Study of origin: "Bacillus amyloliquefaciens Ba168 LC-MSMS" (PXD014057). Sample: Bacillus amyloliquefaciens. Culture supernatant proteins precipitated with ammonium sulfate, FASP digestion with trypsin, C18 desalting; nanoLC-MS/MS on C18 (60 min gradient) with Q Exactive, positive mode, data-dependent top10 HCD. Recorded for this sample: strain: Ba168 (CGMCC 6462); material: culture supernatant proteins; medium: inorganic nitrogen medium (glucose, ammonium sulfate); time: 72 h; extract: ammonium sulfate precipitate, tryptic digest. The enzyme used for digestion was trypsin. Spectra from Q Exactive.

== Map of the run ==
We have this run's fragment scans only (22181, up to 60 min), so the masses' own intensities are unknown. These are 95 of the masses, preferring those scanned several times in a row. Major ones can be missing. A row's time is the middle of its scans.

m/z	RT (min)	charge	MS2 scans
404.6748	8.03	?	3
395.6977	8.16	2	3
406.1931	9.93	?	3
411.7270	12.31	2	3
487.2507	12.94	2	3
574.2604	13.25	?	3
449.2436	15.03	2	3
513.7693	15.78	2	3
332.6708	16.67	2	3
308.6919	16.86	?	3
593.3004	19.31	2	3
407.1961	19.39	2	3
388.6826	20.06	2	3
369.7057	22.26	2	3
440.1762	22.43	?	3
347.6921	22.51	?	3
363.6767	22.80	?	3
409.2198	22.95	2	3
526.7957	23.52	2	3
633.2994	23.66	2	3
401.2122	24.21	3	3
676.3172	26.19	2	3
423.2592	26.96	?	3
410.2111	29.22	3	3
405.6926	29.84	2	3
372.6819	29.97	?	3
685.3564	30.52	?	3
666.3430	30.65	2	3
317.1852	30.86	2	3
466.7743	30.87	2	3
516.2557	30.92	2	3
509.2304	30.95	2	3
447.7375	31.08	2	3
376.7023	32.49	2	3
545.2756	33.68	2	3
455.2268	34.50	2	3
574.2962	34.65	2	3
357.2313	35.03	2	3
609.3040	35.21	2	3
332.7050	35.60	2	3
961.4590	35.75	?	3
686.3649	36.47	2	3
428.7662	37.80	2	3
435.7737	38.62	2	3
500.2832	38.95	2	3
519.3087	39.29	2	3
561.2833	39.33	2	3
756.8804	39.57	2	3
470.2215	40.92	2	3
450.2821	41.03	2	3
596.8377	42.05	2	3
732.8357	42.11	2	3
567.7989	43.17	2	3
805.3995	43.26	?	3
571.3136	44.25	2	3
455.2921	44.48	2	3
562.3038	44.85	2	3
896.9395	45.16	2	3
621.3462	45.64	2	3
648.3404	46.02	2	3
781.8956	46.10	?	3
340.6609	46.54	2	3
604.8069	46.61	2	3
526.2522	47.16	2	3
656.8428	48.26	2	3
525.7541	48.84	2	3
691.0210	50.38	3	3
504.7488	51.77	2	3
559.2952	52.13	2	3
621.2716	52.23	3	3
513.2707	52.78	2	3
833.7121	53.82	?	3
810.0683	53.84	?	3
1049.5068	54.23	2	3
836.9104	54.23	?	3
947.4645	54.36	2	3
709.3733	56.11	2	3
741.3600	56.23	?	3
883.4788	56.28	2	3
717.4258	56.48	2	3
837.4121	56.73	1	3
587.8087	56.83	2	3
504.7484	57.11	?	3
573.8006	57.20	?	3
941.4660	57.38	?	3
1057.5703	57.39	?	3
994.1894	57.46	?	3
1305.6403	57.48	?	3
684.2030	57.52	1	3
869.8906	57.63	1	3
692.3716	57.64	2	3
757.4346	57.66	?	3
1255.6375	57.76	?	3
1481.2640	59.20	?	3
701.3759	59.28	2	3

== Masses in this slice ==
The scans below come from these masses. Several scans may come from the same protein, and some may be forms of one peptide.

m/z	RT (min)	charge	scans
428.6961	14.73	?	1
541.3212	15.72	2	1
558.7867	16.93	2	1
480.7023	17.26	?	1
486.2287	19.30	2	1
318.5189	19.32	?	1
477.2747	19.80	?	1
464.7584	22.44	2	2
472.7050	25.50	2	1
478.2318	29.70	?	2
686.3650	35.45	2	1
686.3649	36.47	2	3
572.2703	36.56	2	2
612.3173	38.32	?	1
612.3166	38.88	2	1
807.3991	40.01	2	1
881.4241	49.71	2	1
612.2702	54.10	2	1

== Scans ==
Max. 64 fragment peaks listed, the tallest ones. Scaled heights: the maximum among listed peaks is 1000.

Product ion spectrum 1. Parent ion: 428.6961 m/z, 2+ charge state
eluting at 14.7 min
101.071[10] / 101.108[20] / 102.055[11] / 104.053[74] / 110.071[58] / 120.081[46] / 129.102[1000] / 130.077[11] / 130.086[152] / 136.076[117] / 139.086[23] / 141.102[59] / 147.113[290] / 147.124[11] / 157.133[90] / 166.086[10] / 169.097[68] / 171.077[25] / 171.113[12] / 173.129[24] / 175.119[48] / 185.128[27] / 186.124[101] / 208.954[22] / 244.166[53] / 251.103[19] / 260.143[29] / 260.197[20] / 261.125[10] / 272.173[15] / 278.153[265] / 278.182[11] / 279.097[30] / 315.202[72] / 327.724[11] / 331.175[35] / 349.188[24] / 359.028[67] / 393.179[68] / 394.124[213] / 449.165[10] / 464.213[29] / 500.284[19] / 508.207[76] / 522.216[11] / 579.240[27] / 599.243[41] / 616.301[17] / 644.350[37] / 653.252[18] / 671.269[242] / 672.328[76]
Top candidate: GKYDDMK (confidence 99%)
Source protein: Foldase protein PrsA (prsA, A0AAP7NCD6)
Assigned peaks:
m/z 101.108: immonium K
m/z 104.053: immonium M
m/z 129.102: y1-H2O
m/z 130.086: y1-NH3
m/z 136.076: immonium Y
m/z 147.113: y1
m/z 169.097: b2-NH3
m/z 186.124: b2
m/z 251.103: internal-YD-CO
m/z 260.143: y2-H2O
m/z 261.125: y2-NH3
m/z 278.153: y2
m/z 279.097: internal-YD
m/z 331.175: b3-H2O
m/z 349.188: b3
m/z 393.179: y3
m/z 394.124: internal-YDD
m/z 464.213: b4
m/z 508.207: y4
m/z 522.216: internal-KYDD
m/z 579.240: b5
m/z 671.269: y5

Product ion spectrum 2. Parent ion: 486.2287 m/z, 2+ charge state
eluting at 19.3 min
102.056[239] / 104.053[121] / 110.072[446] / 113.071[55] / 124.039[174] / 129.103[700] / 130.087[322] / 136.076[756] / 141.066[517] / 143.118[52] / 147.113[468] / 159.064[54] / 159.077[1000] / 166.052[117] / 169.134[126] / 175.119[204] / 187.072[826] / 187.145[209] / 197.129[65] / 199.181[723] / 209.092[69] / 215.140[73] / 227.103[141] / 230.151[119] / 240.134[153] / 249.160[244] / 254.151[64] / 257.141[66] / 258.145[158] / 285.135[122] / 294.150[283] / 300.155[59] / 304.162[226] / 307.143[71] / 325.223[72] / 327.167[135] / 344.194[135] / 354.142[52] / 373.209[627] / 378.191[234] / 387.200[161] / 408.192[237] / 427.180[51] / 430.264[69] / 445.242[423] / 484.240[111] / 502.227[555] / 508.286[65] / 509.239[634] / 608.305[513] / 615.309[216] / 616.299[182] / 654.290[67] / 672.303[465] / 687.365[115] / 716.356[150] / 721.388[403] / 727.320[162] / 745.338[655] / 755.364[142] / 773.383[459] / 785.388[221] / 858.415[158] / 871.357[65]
Top candidate: GELYTNM(+15.99)K (confidence 99%)
Source protein: Foldase protein PrsA (prsA, A0AAP7NCD6)
Assigned peaks:
m/z 102.056: immonium E
m/z 104.053: immonium M
m/z 129.103: y1-H2O
m/z 130.087: y1-NH3
m/z 136.076: immonium Y
m/z 147.113: y1
m/z 159.077: a2
m/z 187.072: b2
m/z 230.151: y2-CH4SO
m/z 294.150: y2
m/z 300.155: b3
m/z 344.194: y3-CH4SO
m/z 408.192: y3
m/z 445.242: y4-CH4SO
m/z 509.239: y4
m/z 608.305: y5-CH4SO
m/z 654.290: y5-H2O
m/z 672.303: y5
m/z 721.388: y6-CH4SO
m/z 785.388: y6

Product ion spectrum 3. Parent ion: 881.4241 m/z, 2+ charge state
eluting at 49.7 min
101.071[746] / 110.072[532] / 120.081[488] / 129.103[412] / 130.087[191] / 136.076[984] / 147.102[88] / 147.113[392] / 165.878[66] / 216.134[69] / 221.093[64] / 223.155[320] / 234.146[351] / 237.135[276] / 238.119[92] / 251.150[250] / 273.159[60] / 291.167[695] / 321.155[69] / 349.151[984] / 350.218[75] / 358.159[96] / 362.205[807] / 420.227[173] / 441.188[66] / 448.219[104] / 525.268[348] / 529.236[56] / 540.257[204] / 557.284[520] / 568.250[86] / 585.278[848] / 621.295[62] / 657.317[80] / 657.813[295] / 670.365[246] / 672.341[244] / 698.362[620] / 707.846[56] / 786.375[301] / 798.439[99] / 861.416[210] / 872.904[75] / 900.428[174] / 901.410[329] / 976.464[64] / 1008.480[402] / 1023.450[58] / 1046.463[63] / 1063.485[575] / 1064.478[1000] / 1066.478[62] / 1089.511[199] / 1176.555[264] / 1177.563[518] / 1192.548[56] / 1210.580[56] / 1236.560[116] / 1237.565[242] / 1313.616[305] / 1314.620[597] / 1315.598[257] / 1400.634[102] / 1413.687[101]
Top candidate: unidentified
Several fragments fit a peptide of similar m/z: YGQVHIYNNFYAGSK, 2+, precursor 880.92. Ions: y1 147.113, b2 221.093, y2 234.146, y3 291.167, b3 349.151, y4 362.205, b4 448.219, y5 525.268, b5 585.278, b6 698.362, y7 786.375, y9 1063.485, b9 1089.511

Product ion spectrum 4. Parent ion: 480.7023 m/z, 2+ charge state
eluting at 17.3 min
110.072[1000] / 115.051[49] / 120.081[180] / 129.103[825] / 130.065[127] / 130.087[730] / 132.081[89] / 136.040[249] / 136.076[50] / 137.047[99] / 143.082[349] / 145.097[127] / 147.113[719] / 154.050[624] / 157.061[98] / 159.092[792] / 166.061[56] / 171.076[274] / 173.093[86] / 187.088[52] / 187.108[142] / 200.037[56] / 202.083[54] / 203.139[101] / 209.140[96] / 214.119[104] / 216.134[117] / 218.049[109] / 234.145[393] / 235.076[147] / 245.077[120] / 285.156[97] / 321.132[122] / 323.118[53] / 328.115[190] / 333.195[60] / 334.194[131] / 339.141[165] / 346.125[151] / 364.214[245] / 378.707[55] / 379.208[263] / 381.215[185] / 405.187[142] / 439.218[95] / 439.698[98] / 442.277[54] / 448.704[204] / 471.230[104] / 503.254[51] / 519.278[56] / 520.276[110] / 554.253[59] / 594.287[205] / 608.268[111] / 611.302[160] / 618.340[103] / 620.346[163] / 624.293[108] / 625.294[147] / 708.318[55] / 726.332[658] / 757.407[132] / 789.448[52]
Top candidate: SM(+15.99)DETFSK (confidence 99%)
Source protein: Foldase protein PrsA (prsA, A0AAP7NCD6)
Assigned peaks:
m/z 120.081: immonium F
m/z 129.103: y1-H2O
m/z 130.087: y1-NH3
m/z 147.113: y1
m/z 171.076: b2-CH4SO
m/z 216.134: y2-H2O
m/z 234.145: y2
m/z 235.076: b2
m/z 328.115: internal-DET-H2O
m/z 346.125: internal-DET
m/z 381.215: y3
m/z 448.704: prec-CH4SO²⁺
m/z 611.302: y5
m/z 708.318: y6-H2O
m/z 726.332: y6

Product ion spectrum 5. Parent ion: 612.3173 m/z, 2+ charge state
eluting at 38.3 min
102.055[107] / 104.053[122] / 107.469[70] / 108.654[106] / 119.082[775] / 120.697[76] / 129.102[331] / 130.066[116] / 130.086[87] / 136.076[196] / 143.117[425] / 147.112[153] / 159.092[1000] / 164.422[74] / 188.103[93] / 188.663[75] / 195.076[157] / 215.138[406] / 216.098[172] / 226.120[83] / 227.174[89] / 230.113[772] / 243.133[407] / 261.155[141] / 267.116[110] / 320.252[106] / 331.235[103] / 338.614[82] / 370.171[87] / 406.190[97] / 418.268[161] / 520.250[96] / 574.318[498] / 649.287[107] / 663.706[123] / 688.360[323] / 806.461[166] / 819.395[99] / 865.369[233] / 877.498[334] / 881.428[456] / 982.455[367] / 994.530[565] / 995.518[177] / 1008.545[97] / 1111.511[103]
Top candidate: TQLGDQYSALK (confidence 99%)
Source protein: Foldase protein PrsA (prsA, A0AAP7NCD6)
Assigned peaks:
m/z 129.102: y1-H2O
m/z 130.086: y1-NH3
m/z 136.076: immonium Y
m/z 147.112: y1
m/z 230.113: b2
m/z 331.235: y3
m/z 418.268: y4
m/z 881.428: y8
m/z 994.530: y9

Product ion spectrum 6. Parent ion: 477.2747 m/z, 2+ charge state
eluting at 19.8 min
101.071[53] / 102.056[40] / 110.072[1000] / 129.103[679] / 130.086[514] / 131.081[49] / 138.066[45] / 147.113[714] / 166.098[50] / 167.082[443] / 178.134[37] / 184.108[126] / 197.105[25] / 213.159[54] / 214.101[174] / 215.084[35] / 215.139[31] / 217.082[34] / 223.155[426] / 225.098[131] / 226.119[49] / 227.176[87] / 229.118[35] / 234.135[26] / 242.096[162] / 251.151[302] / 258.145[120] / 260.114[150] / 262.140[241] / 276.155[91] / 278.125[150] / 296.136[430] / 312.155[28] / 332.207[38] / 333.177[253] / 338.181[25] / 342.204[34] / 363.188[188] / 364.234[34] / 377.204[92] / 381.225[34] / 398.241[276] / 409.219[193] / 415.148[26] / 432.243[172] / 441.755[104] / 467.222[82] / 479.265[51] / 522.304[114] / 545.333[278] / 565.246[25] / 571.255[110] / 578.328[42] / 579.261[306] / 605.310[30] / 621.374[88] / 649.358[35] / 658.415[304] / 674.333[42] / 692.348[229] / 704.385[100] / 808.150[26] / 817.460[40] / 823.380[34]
Top candidate: ASHILVADK (confidence 99%)
Source protein: Foldase protein PrsA (prsA, A0AAP7NCD6)
Assigned peaks:
m/z 110.072: immonium H
m/z 129.103: y1-H2O
m/z 130.086: y1-NH3
m/z 131.081: a2
m/z 147.113: y1
m/z 197.105: internal-SH-CO
m/z 213.159: internal-LV
m/z 223.155: internal-HI-CO
m/z 225.098: internal-SH
m/z 227.176: internal-IL
m/z 251.151: internal-HI
m/z 262.140: y2
m/z 278.125: b3-H2O
m/z 296.136: b3
m/z 333.177: y3
m/z 338.181: internal-SHI
m/z 364.234: internal-HIL
m/z 381.225: a4
m/z 398.241: y7²⁺
m/z 409.219: b4
m/z 432.243: y4
m/z 441.755: y8²⁺
m/z 522.304: b5
m/z 545.333: y5
m/z 621.374: b6
m/z 658.415: y6

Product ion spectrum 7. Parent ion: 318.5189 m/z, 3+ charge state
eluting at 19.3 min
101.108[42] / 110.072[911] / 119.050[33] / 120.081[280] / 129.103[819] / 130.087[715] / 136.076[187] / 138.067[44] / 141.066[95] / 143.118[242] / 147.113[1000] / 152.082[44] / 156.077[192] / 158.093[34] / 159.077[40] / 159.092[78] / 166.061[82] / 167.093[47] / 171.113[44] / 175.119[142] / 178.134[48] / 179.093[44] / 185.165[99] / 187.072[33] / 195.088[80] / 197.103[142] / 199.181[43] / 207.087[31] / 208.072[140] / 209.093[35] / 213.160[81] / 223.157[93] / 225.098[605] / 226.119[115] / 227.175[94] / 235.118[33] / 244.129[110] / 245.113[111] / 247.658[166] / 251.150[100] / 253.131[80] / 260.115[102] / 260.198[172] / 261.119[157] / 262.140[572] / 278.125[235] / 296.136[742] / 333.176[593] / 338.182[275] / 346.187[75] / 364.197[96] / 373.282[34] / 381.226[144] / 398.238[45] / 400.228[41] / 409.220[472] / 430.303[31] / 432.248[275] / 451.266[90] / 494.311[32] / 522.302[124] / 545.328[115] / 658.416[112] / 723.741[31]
Same neutral mass as scan 6, in a different charge state and at about the same time. Shared peaks include scan 6's b5, y1, y2, y3, y4, y5, y6 and y7²⁺.
Top candidate: ASHILVADK (confidence 99%)
Source protein: Foldase protein PrsA (prsA, A0AAP7NCD6)
Assigned peaks:
m/z 101.108: immonium K
m/z 110.072: immonium H
m/z 129.103: y1-H2O
m/z 130.087: y1-NH3
m/z 141.066: b2-H2O
m/z 143.118: internal-VA-CO
m/z 147.113: y1
m/z 159.077: b2
m/z 167.093: y3²⁺
m/z 171.113: internal-VA
m/z 185.165: internal-LV-CO
m/z 187.072: internal-AD
m/z 197.103: internal-SH-CO
m/z 199.181: internal-IL-CO
m/z 207.087: internal-SH-H2O
m/z 213.160: internal-LV
m/z 223.157: internal-HI-CO
m/z 225.098: internal-SH
m/z 227.175: internal-IL
m/z 244.129: y2-H2O
m/z 245.113: y2-NH3
m/z 251.150: internal-HI
m/z 262.140: y2
m/z 278.125: b3-H2O
m/z 296.136: b3
m/z 333.176: y3
m/z 338.182: internal-SHI
m/z 381.226: a4
m/z 398.238: y7²⁺
m/z 409.220: b4
m/z 432.248: y4
m/z 451.266: internal-SHIL
m/z 494.311: a5
m/z 522.302: b5
m/z 545.328: y5
m/z 658.416: y6

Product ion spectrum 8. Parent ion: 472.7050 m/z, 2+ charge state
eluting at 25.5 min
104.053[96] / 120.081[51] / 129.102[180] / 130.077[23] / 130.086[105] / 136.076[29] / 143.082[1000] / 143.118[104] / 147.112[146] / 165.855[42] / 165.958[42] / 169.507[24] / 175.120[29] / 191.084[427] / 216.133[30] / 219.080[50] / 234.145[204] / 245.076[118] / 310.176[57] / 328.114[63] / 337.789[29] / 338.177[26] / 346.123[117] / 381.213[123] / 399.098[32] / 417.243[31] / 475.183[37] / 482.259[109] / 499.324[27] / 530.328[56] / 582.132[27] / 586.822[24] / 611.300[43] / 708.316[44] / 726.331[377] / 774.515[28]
Compared with scan 4, the neutral mass is about 15.99 Da lighter. Recurring here: that scan's y1, y2, y3, y5 and y6. Shifted by that mass: scan 4's b2 to 219.080.
Top candidate: SMDETFSK (confidence 99%)
Source protein: Foldase protein PrsA (prsA, A0AAP7NCD6)
Assigned peaks:
m/z 104.053: immonium M
m/z 120.081: immonium F
m/z 129.102: y1-H2O
m/z 130.086: y1-NH3
m/z 147.112: y1
m/z 191.084: a2
m/z 216.133: y2-H2O
m/z 219.080: b2
m/z 234.145: y2
m/z 245.076: internal-DE
m/z 328.114: internal-DET-H2O
m/z 346.123: internal-DET
m/z 381.213: y3
m/z 482.259: y4
m/z 611.300: y5
m/z 708.316: y6-H2O
m/z 726.331: y6

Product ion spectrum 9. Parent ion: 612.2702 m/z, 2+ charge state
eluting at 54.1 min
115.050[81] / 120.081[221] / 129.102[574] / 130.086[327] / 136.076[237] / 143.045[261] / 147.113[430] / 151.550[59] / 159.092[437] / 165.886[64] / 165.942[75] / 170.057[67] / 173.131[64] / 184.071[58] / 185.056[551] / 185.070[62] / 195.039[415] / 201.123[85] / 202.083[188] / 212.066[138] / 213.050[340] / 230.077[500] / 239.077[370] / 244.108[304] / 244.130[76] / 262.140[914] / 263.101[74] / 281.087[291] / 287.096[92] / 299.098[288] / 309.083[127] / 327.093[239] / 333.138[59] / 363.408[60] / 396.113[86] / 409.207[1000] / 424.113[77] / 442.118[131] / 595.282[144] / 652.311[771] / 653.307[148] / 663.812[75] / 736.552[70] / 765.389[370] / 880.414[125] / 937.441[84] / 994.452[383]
Top candidate: DNGGDLGWFDK (confidence 99%)
Source protein: Foldase protein PrsA (prsA, A0AAP7NCD6)
Assigned peaks:
m/z 115.050: internal-GG
m/z 120.081: immonium F
m/z 129.102: y1-H2O
m/z 130.086: y1-NH3
m/z 147.113: y1
m/z 159.092: immonium W
m/z 202.083: a2
m/z 212.066: b2-H2O
m/z 213.050: b2-NH3
m/z 230.077: b2
m/z 244.108: internal-GW
m/z 244.130: y2-H2O
m/z 262.140: y2
m/z 263.101: internal-FD
m/z 287.096: b3
m/z 327.093: b4-NH3
m/z 409.207: y3
m/z 442.118: b5-NH3
m/z 595.282: y4
m/z 652.311: y5
m/z 765.389: y6
m/z 880.414: y7
m/z 937.441: y8
m/z 994.452: y9

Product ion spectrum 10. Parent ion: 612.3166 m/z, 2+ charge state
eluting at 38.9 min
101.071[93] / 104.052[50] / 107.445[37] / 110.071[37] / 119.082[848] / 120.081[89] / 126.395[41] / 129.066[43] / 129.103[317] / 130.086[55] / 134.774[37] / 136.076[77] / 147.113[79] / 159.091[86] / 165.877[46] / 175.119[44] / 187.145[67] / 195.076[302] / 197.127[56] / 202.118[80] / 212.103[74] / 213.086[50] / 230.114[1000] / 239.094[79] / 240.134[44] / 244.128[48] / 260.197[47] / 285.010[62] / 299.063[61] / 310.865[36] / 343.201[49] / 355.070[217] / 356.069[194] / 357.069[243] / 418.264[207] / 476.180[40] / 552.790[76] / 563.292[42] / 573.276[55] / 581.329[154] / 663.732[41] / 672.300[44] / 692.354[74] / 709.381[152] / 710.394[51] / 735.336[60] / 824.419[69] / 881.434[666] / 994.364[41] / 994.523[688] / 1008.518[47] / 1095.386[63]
Same precursor as scan 5. The peaks in common include scan 5's b2, y1, y4, y8 and y9.
Top candidate: TQLGDQYSALK (confidence 99%)
Source protein: Foldase protein PrsA (prsA, A0AAP7NCD6)
Assigned peaks:
m/z 101.071: immonium Q
m/z 129.103: y1-H2O
m/z 130.086: y1-NH3
m/z 136.076: immonium Y
m/z 147.113: y1
m/z 202.118: a2
m/z 212.103: b2-H2O
m/z 213.086: b2-NH3
m/z 230.114: b2
m/z 260.197: y2
m/z 343.201: b3
m/z 418.264: y4
m/z 552.790: y10-H2O²⁺
m/z 581.329: y5
m/z 692.354: y6-NH3
m/z 709.381: y6
m/z 824.419: y7
m/z 881.434: y8
m/z 994.523: y9

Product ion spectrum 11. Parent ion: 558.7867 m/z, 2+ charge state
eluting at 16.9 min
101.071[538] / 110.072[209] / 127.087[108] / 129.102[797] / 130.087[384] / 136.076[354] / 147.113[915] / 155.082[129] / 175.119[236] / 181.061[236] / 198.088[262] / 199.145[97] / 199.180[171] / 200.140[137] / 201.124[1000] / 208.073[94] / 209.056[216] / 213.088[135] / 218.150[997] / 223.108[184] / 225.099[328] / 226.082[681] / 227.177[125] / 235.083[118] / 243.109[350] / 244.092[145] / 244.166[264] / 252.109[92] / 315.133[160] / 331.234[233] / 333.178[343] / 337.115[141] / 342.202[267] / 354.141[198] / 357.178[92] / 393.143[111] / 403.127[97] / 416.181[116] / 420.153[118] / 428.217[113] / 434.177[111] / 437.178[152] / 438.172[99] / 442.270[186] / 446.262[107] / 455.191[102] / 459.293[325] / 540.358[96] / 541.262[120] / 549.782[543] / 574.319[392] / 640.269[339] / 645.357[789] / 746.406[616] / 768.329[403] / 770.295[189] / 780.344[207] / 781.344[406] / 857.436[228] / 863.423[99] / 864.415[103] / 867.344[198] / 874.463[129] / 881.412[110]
Top candidate: QNQTADQLAK (confidence 99%)
Source protein: Reverse transcriptase-like protein (PV946_00935, A0AAP3YAZ6)
Assigned peaks:
m/z 101.071: a1
m/z 129.102: y1-H2O
m/z 130.087: y1-NH3
m/z 147.113: y1
m/z 200.140: y2-H2O
m/z 201.124: y2-NH3
m/z 218.150: y2
m/z 225.099: b2-H2O
m/z 226.082: b2-NH3
m/z 243.109: b2
m/z 244.092: internal-DQ
m/z 315.133: internal-ADQ
m/z 331.234: y3
m/z 354.141: b3-NH3
m/z 357.178: internal-DQL
m/z 416.181: internal-QTAD
m/z 428.217: internal-ADQL
m/z 442.270: y4-NH3
m/z 455.191: b4-NH3
m/z 459.293: y4
m/z 549.782: prec-H2O²⁺
m/z 574.319: y5
m/z 640.269: b6-H2O
m/z 645.357: y6
m/z 746.406: y7
m/z 768.329: b7-H2O
m/z 857.436: y8-NH3
m/z 874.463: y8
m/z 881.412: b8-H2O

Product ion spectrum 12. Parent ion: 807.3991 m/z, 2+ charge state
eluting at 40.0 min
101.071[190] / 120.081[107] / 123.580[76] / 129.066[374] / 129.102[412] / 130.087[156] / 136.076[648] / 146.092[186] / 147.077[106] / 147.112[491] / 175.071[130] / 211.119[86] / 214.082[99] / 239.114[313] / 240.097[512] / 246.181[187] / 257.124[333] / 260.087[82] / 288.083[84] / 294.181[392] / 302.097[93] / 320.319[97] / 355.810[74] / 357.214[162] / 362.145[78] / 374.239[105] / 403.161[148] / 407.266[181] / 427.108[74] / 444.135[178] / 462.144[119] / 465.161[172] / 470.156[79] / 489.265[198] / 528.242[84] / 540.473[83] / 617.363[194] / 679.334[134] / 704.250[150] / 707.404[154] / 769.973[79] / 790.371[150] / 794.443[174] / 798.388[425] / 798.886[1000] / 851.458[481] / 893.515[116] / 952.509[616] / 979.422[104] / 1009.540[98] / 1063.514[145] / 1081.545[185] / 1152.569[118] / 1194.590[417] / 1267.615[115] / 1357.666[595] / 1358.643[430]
Top candidate: QQYGEDYLKDQVK (confidence 90%)
Source protein: Foldase protein PrsA (prsA, A0AAP7NCD6)
Assigned peaks:
m/z 101.071: a1
m/z 129.102: y1-H2O
m/z 130.087: y1-NH3
m/z 136.076: immonium Y
m/z 147.112: y1
m/z 239.114: b2-H2O
m/z 240.097: b2-NH3
m/z 246.181: y2
m/z 257.124: b2
m/z 302.097: internal-GED
m/z 357.214: y3-NH3
m/z 374.239: y3
m/z 403.161: b3-NH3
m/z 465.161: internal-YGED
m/z 489.265: y4
m/z 617.363: y5
m/z 679.334: y11²⁺
m/z 704.250: b6-NH3
m/z 798.388: prec-H2O²⁺
m/z 798.886: prec-NH3²⁺
m/z 893.515: y7
m/z 979.422: b8-H2O
m/z 1194.590: y10
m/z 1357.666: y11

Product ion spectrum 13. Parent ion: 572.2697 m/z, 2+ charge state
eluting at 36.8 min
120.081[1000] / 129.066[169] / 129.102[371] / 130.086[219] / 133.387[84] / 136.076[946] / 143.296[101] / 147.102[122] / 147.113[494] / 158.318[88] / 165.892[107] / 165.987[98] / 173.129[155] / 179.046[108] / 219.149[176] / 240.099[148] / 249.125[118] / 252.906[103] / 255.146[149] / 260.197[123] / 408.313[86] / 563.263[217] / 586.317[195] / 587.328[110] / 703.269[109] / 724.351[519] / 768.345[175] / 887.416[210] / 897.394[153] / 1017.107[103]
Top candidate: QQYGEDYLK (confidence 90%)
Source protein: Foldase protein PrsA (prsA, A0AAP7NCD6)
Assigned peaks:
m/z 129.102: y1-H2O
m/z 130.086: y1-NH3
m/z 136.076: immonium Y
m/z 147.113: y1
m/z 240.099: b2-NH3
m/z 260.197: y2
m/z 563.263: prec-H2O²⁺
m/z 703.269: b6-H2O
m/z 724.351: y6
m/z 887.416: y7

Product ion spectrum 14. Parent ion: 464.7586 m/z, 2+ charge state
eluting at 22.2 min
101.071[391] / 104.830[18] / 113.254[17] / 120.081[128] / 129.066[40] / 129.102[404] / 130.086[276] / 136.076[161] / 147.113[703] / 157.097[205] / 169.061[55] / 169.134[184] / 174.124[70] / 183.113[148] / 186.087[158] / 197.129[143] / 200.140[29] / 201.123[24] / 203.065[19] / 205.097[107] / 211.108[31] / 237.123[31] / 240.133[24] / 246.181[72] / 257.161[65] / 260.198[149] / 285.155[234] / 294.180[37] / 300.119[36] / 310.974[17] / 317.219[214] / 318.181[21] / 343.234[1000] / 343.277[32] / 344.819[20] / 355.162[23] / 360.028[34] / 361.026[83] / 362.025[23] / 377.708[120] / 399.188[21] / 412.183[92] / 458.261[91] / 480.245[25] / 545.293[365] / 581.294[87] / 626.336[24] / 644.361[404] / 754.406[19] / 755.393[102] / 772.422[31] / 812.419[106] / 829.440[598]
Top candidate: VGQVSDPVK (confidence 99%)
Source protein: Foldase protein PrsA (prsA, A0AAP7NCD6)
Assigned peaks:
m/z 101.071: immonium Q
m/z 129.102: a2
m/z 130.086: y1-NH3
m/z 147.113: y1
m/z 157.097: b2
m/z 169.134: internal-PV-CO
m/z 186.087: internal-GQ
m/z 197.129: internal-PV
m/z 203.065: internal-SD
m/z 246.181: y2
m/z 257.161: a3
m/z 285.155: b3
m/z 300.119: internal-SDP
m/z 343.234: y3
m/z 377.708: y7-H2O²⁺
m/z 399.188: internal-VSDP
m/z 458.261: y4
m/z 545.293: y5
m/z 644.361: y6
m/z 754.406: y7-H2O
m/z 755.393: y7-NH3
m/z 772.422: y7
m/z 812.419: y8-NH3
m/z 829.440: y8

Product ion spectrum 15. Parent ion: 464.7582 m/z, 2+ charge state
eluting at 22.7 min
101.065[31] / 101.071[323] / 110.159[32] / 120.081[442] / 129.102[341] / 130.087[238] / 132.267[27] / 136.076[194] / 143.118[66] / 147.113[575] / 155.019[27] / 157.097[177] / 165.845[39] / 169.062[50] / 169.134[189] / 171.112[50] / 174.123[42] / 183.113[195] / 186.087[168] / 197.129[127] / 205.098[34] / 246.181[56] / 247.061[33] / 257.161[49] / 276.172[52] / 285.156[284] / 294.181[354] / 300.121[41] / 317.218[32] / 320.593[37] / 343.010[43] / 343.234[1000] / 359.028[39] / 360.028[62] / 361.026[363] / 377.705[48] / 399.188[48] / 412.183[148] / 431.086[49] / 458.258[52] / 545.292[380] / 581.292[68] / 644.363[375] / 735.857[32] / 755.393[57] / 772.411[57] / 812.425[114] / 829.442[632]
The same precursor as scan 14. The peaks in common include scan 14's y1, y2, y3, y4, y5, y6, y7 and y8.
Top candidate: VGQVSDPVK (confidence 99%)
Source protein: Foldase protein PrsA (prsA, A0AAP7NCD6)
Assigned peaks:
m/z 101.071: immonium Q
m/z 129.102: a2
m/z 130.087: y1-NH3
m/z 147.113: y1
m/z 157.097: b2
m/z 169.134: internal-PV-CO
m/z 186.087: internal-GQ
m/z 197.129: internal-PV
m/z 246.181: y2
m/z 257.161: a3
m/z 285.156: b3
m/z 300.121: internal-SDP
m/z 343.234: y3
m/z 377.705: y7-H2O²⁺
m/z 399.188: internal-VSDP
m/z 458.258: y4
m/z 545.292: y5
m/z 644.363: y6
m/z 755.393: y7-NH3
m/z 772.411: y7
m/z 829.442: y8

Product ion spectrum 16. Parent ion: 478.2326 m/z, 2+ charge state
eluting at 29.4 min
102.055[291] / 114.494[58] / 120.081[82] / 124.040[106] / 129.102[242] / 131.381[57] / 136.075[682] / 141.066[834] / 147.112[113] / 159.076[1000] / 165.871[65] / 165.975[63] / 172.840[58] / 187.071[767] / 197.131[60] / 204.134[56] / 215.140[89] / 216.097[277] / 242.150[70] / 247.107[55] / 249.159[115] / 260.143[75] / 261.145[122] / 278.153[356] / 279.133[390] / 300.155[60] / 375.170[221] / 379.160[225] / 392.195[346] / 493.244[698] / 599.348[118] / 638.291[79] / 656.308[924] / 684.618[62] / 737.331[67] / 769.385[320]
Compared with scan 2, the neutral mass is about 15.99 Da lighter. Shared peaks include that scan's b2, b3 and y1. Moved by the same mass: scan 2's y2 to 278.153, y3 to 392.195, y4 to 493.244, y5 to 656.308, y6 to 769.385.
Top candidate: GELYTNMK (confidence 99%)
Source protein: Foldase protein PrsA (prsA, A0AAP7NCD6)
Assigned peaks:
m/z 102.055: immonium E
m/z 129.102: y1-H2O
m/z 136.075: immonium Y
m/z 147.112: y1
m/z 159.076: a2
m/z 187.071: b2
m/z 216.097: internal-TN
m/z 260.143: y2-H2O
m/z 278.153: y2
m/z 300.155: b3
m/z 375.170: y3-NH3
m/z 379.160: internal-YTN
m/z 392.195: y3
m/z 493.244: y4
m/z 638.291: y5-H2O
m/z 656.308: y5
m/z 769.385: y6

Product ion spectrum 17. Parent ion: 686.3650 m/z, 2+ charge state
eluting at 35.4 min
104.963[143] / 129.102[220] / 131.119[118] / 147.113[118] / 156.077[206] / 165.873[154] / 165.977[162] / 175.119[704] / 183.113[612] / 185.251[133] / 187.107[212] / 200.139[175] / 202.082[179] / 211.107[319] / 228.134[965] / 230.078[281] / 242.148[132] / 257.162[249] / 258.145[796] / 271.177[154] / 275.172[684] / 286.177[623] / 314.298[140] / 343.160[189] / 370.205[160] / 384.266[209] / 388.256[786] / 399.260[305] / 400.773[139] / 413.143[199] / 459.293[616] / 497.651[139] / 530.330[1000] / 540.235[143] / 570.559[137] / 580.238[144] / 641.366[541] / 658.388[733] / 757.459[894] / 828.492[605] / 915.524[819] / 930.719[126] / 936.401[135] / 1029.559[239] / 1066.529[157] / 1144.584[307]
Top candidate: LNDNSAVQAAIQK (confidence 99%)
Source protein: Foldase protein PrsA (prsA, A0AAP7NCD6)
Assigned peaks:
m/z 129.102: y1-H2O
m/z 147.113: y1
m/z 200.139: a2
m/z 202.082: internal-NS
m/z 211.107: b2-NH3
m/z 228.134: b2
m/z 230.078: internal-ND
m/z 242.148: internal-IQ
m/z 257.162: y2-H2O
m/z 258.145: y2-NH3
m/z 275.172: y2
m/z 343.160: b3
m/z 370.205: internal-AVQA
m/z 388.256: y3
m/z 459.293: y4
m/z 530.330: y5
m/z 641.366: y6-NH3
m/z 658.388: y6
m/z 757.459: y7
m/z 828.492: y8
m/z 915.524: y9
m/z 1029.559: y10
m/z 1144.584: y11

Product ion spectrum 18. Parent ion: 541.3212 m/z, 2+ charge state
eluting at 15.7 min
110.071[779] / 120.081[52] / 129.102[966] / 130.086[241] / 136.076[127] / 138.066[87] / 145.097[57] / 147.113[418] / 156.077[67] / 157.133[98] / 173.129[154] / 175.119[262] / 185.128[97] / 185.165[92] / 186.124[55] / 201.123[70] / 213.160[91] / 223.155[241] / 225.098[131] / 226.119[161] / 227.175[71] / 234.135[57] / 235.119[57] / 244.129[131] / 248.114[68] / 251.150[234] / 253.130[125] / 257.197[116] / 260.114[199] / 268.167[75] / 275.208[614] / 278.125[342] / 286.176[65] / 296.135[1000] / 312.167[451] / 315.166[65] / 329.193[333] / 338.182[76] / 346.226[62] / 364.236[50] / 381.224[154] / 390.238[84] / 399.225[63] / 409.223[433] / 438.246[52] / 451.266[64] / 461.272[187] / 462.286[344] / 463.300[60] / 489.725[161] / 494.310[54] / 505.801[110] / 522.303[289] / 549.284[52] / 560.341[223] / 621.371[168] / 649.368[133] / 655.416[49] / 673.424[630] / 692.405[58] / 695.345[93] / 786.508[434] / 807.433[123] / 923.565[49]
Relative to scan 7, this peptide measures about 128.09 Da heavier. Recurring here: scan 7's b3, b4, b5 and y1. Moved by the same mass: scan 7's y2 to 390.238 (y3 here), y3 to 461.272 (y4 here), y4 to 560.341 (y5 here), y5 to 673.424 (y6 here), y6 to 786.508 (y7 here).
Top candidate: ASHILVADKK (confidence 99%)
Source protein: Foldase protein PrsA (prsA, A0AAP7NCD6)
Assigned peaks:
m/z 110.071: immonium H
m/z 129.102: y1-H2O
m/z 130.086: y1-NH3
m/z 147.113: y1
m/z 185.165: internal-LV-CO
m/z 213.160: internal-LV
m/z 223.155: internal-HI-CO
m/z 225.098: internal-SH
m/z 227.175: internal-IL
m/z 244.129: internal-DK
m/z 251.150: internal-HI
m/z 257.197: y2-H2O
m/z 275.208: y2
m/z 278.125: b3-H2O
m/z 296.135: b3
m/z 315.166: internal-ADK
m/z 338.182: internal-SHI
m/z 364.236: internal-HIL
m/z 381.224: a4
m/z 390.238: y3
m/z 399.225: internal-LVAD
m/z 409.223: b4
m/z 451.266: internal-SHIL
m/z 461.272: y4
m/z 462.286: y8²⁺
m/z 463.300: internal-HILV
m/z 494.310: a5
m/z 505.801: y9²⁺
m/z 522.303: b5
m/z 560.341: y5
m/z 621.371: b6
m/z 655.416: y6-H2O
m/z 673.424: y6
m/z 692.405: b7
m/z 786.508: y7
m/z 807.433: b8
m/z 923.565: y8

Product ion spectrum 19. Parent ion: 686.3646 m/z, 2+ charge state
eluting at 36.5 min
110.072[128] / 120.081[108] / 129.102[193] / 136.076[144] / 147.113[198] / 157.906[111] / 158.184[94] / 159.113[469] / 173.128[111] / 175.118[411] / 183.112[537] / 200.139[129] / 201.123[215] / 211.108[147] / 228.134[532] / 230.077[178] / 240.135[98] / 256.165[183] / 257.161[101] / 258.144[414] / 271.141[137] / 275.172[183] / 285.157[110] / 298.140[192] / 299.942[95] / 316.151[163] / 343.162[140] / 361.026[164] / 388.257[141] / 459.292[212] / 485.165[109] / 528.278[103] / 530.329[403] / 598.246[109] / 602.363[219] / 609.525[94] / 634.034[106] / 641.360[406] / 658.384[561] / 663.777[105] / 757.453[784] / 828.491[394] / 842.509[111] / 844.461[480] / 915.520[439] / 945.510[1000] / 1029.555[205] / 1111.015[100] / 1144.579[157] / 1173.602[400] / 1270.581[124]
Same precursor as scan 17. Shared peaks include scan 17's y4, y5, y6, y7, y8, y9, y10 and y11.
Top candidate: LNDNSAVQAAIQK (confidence 99%)
Source protein: Foldase protein PrsA (prsA, A0AAP7NCD6)
Assigned peaks:
m/z 129.102: y1-H2O
m/z 147.113: y1
m/z 200.139: a2
m/z 211.108: b2-NH3
m/z 228.134: b2
m/z 230.077: internal-ND
m/z 256.165: internal-AAI
m/z 257.161: y2-H2O
m/z 258.144: y2-NH3
m/z 271.141: internal-QAA
m/z 275.172: y2
m/z 343.162: b3
m/z 388.257: y3
m/z 459.292: y4
m/z 530.329: y5
m/z 598.246: b6-NH3
m/z 641.360: y6-NH3
m/z 658.384: y6
m/z 757.453: y7
m/z 828.491: y8
m/z 915.520: y9
m/z 1029.555: y10
m/z 1144.579: y11

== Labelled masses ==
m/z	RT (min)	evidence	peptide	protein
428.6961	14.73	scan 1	GKYDDMK	prsA
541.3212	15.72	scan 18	ASHILVADKK	prsA
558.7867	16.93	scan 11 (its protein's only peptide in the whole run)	QNQTADQLAK	Reverse transcriptase-like protein (A0AAP3YAZ6) (rests on one peptide)
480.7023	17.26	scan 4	SM(+15.99)DETFSK	prsA
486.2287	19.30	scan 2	GELYTNM(+15.99)K	prsA
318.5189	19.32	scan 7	ASHILVADK	prsA
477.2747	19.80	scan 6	ASHILVADK	prsA
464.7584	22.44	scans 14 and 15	VGQVSDPVK	prsA
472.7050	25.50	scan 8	SMDETFSK	prsA
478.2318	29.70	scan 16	GELYTNMK	prsA
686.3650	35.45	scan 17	LNDNSAVQAAIQK	prsA
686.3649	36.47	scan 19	LNDNSAVQAAIQK	prsA
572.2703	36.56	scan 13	QQYGEDYLK	prsA
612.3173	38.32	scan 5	TQLGDQYSALK	prsA
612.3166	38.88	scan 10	TQLGDQYSALK	prsA
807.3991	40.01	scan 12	QQYGEDYLKDQVK	prsA
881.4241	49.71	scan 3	no label	-
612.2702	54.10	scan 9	DNGGDLGWFDK	prsA

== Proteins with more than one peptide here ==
- Scans 1, 2, 4, 5, 6, 7, 8, 9, 10, 12, 13, 14, 15, 16, 17, 18 and 19: 11 peptides of Foldase protein PrsA (prsA, A0AAP7NCD6). These scans cover residues 39-46, 83-106, 139-148, 177-187, 189-196, 203-211, 226-232 and 244-256 of its 285 residues.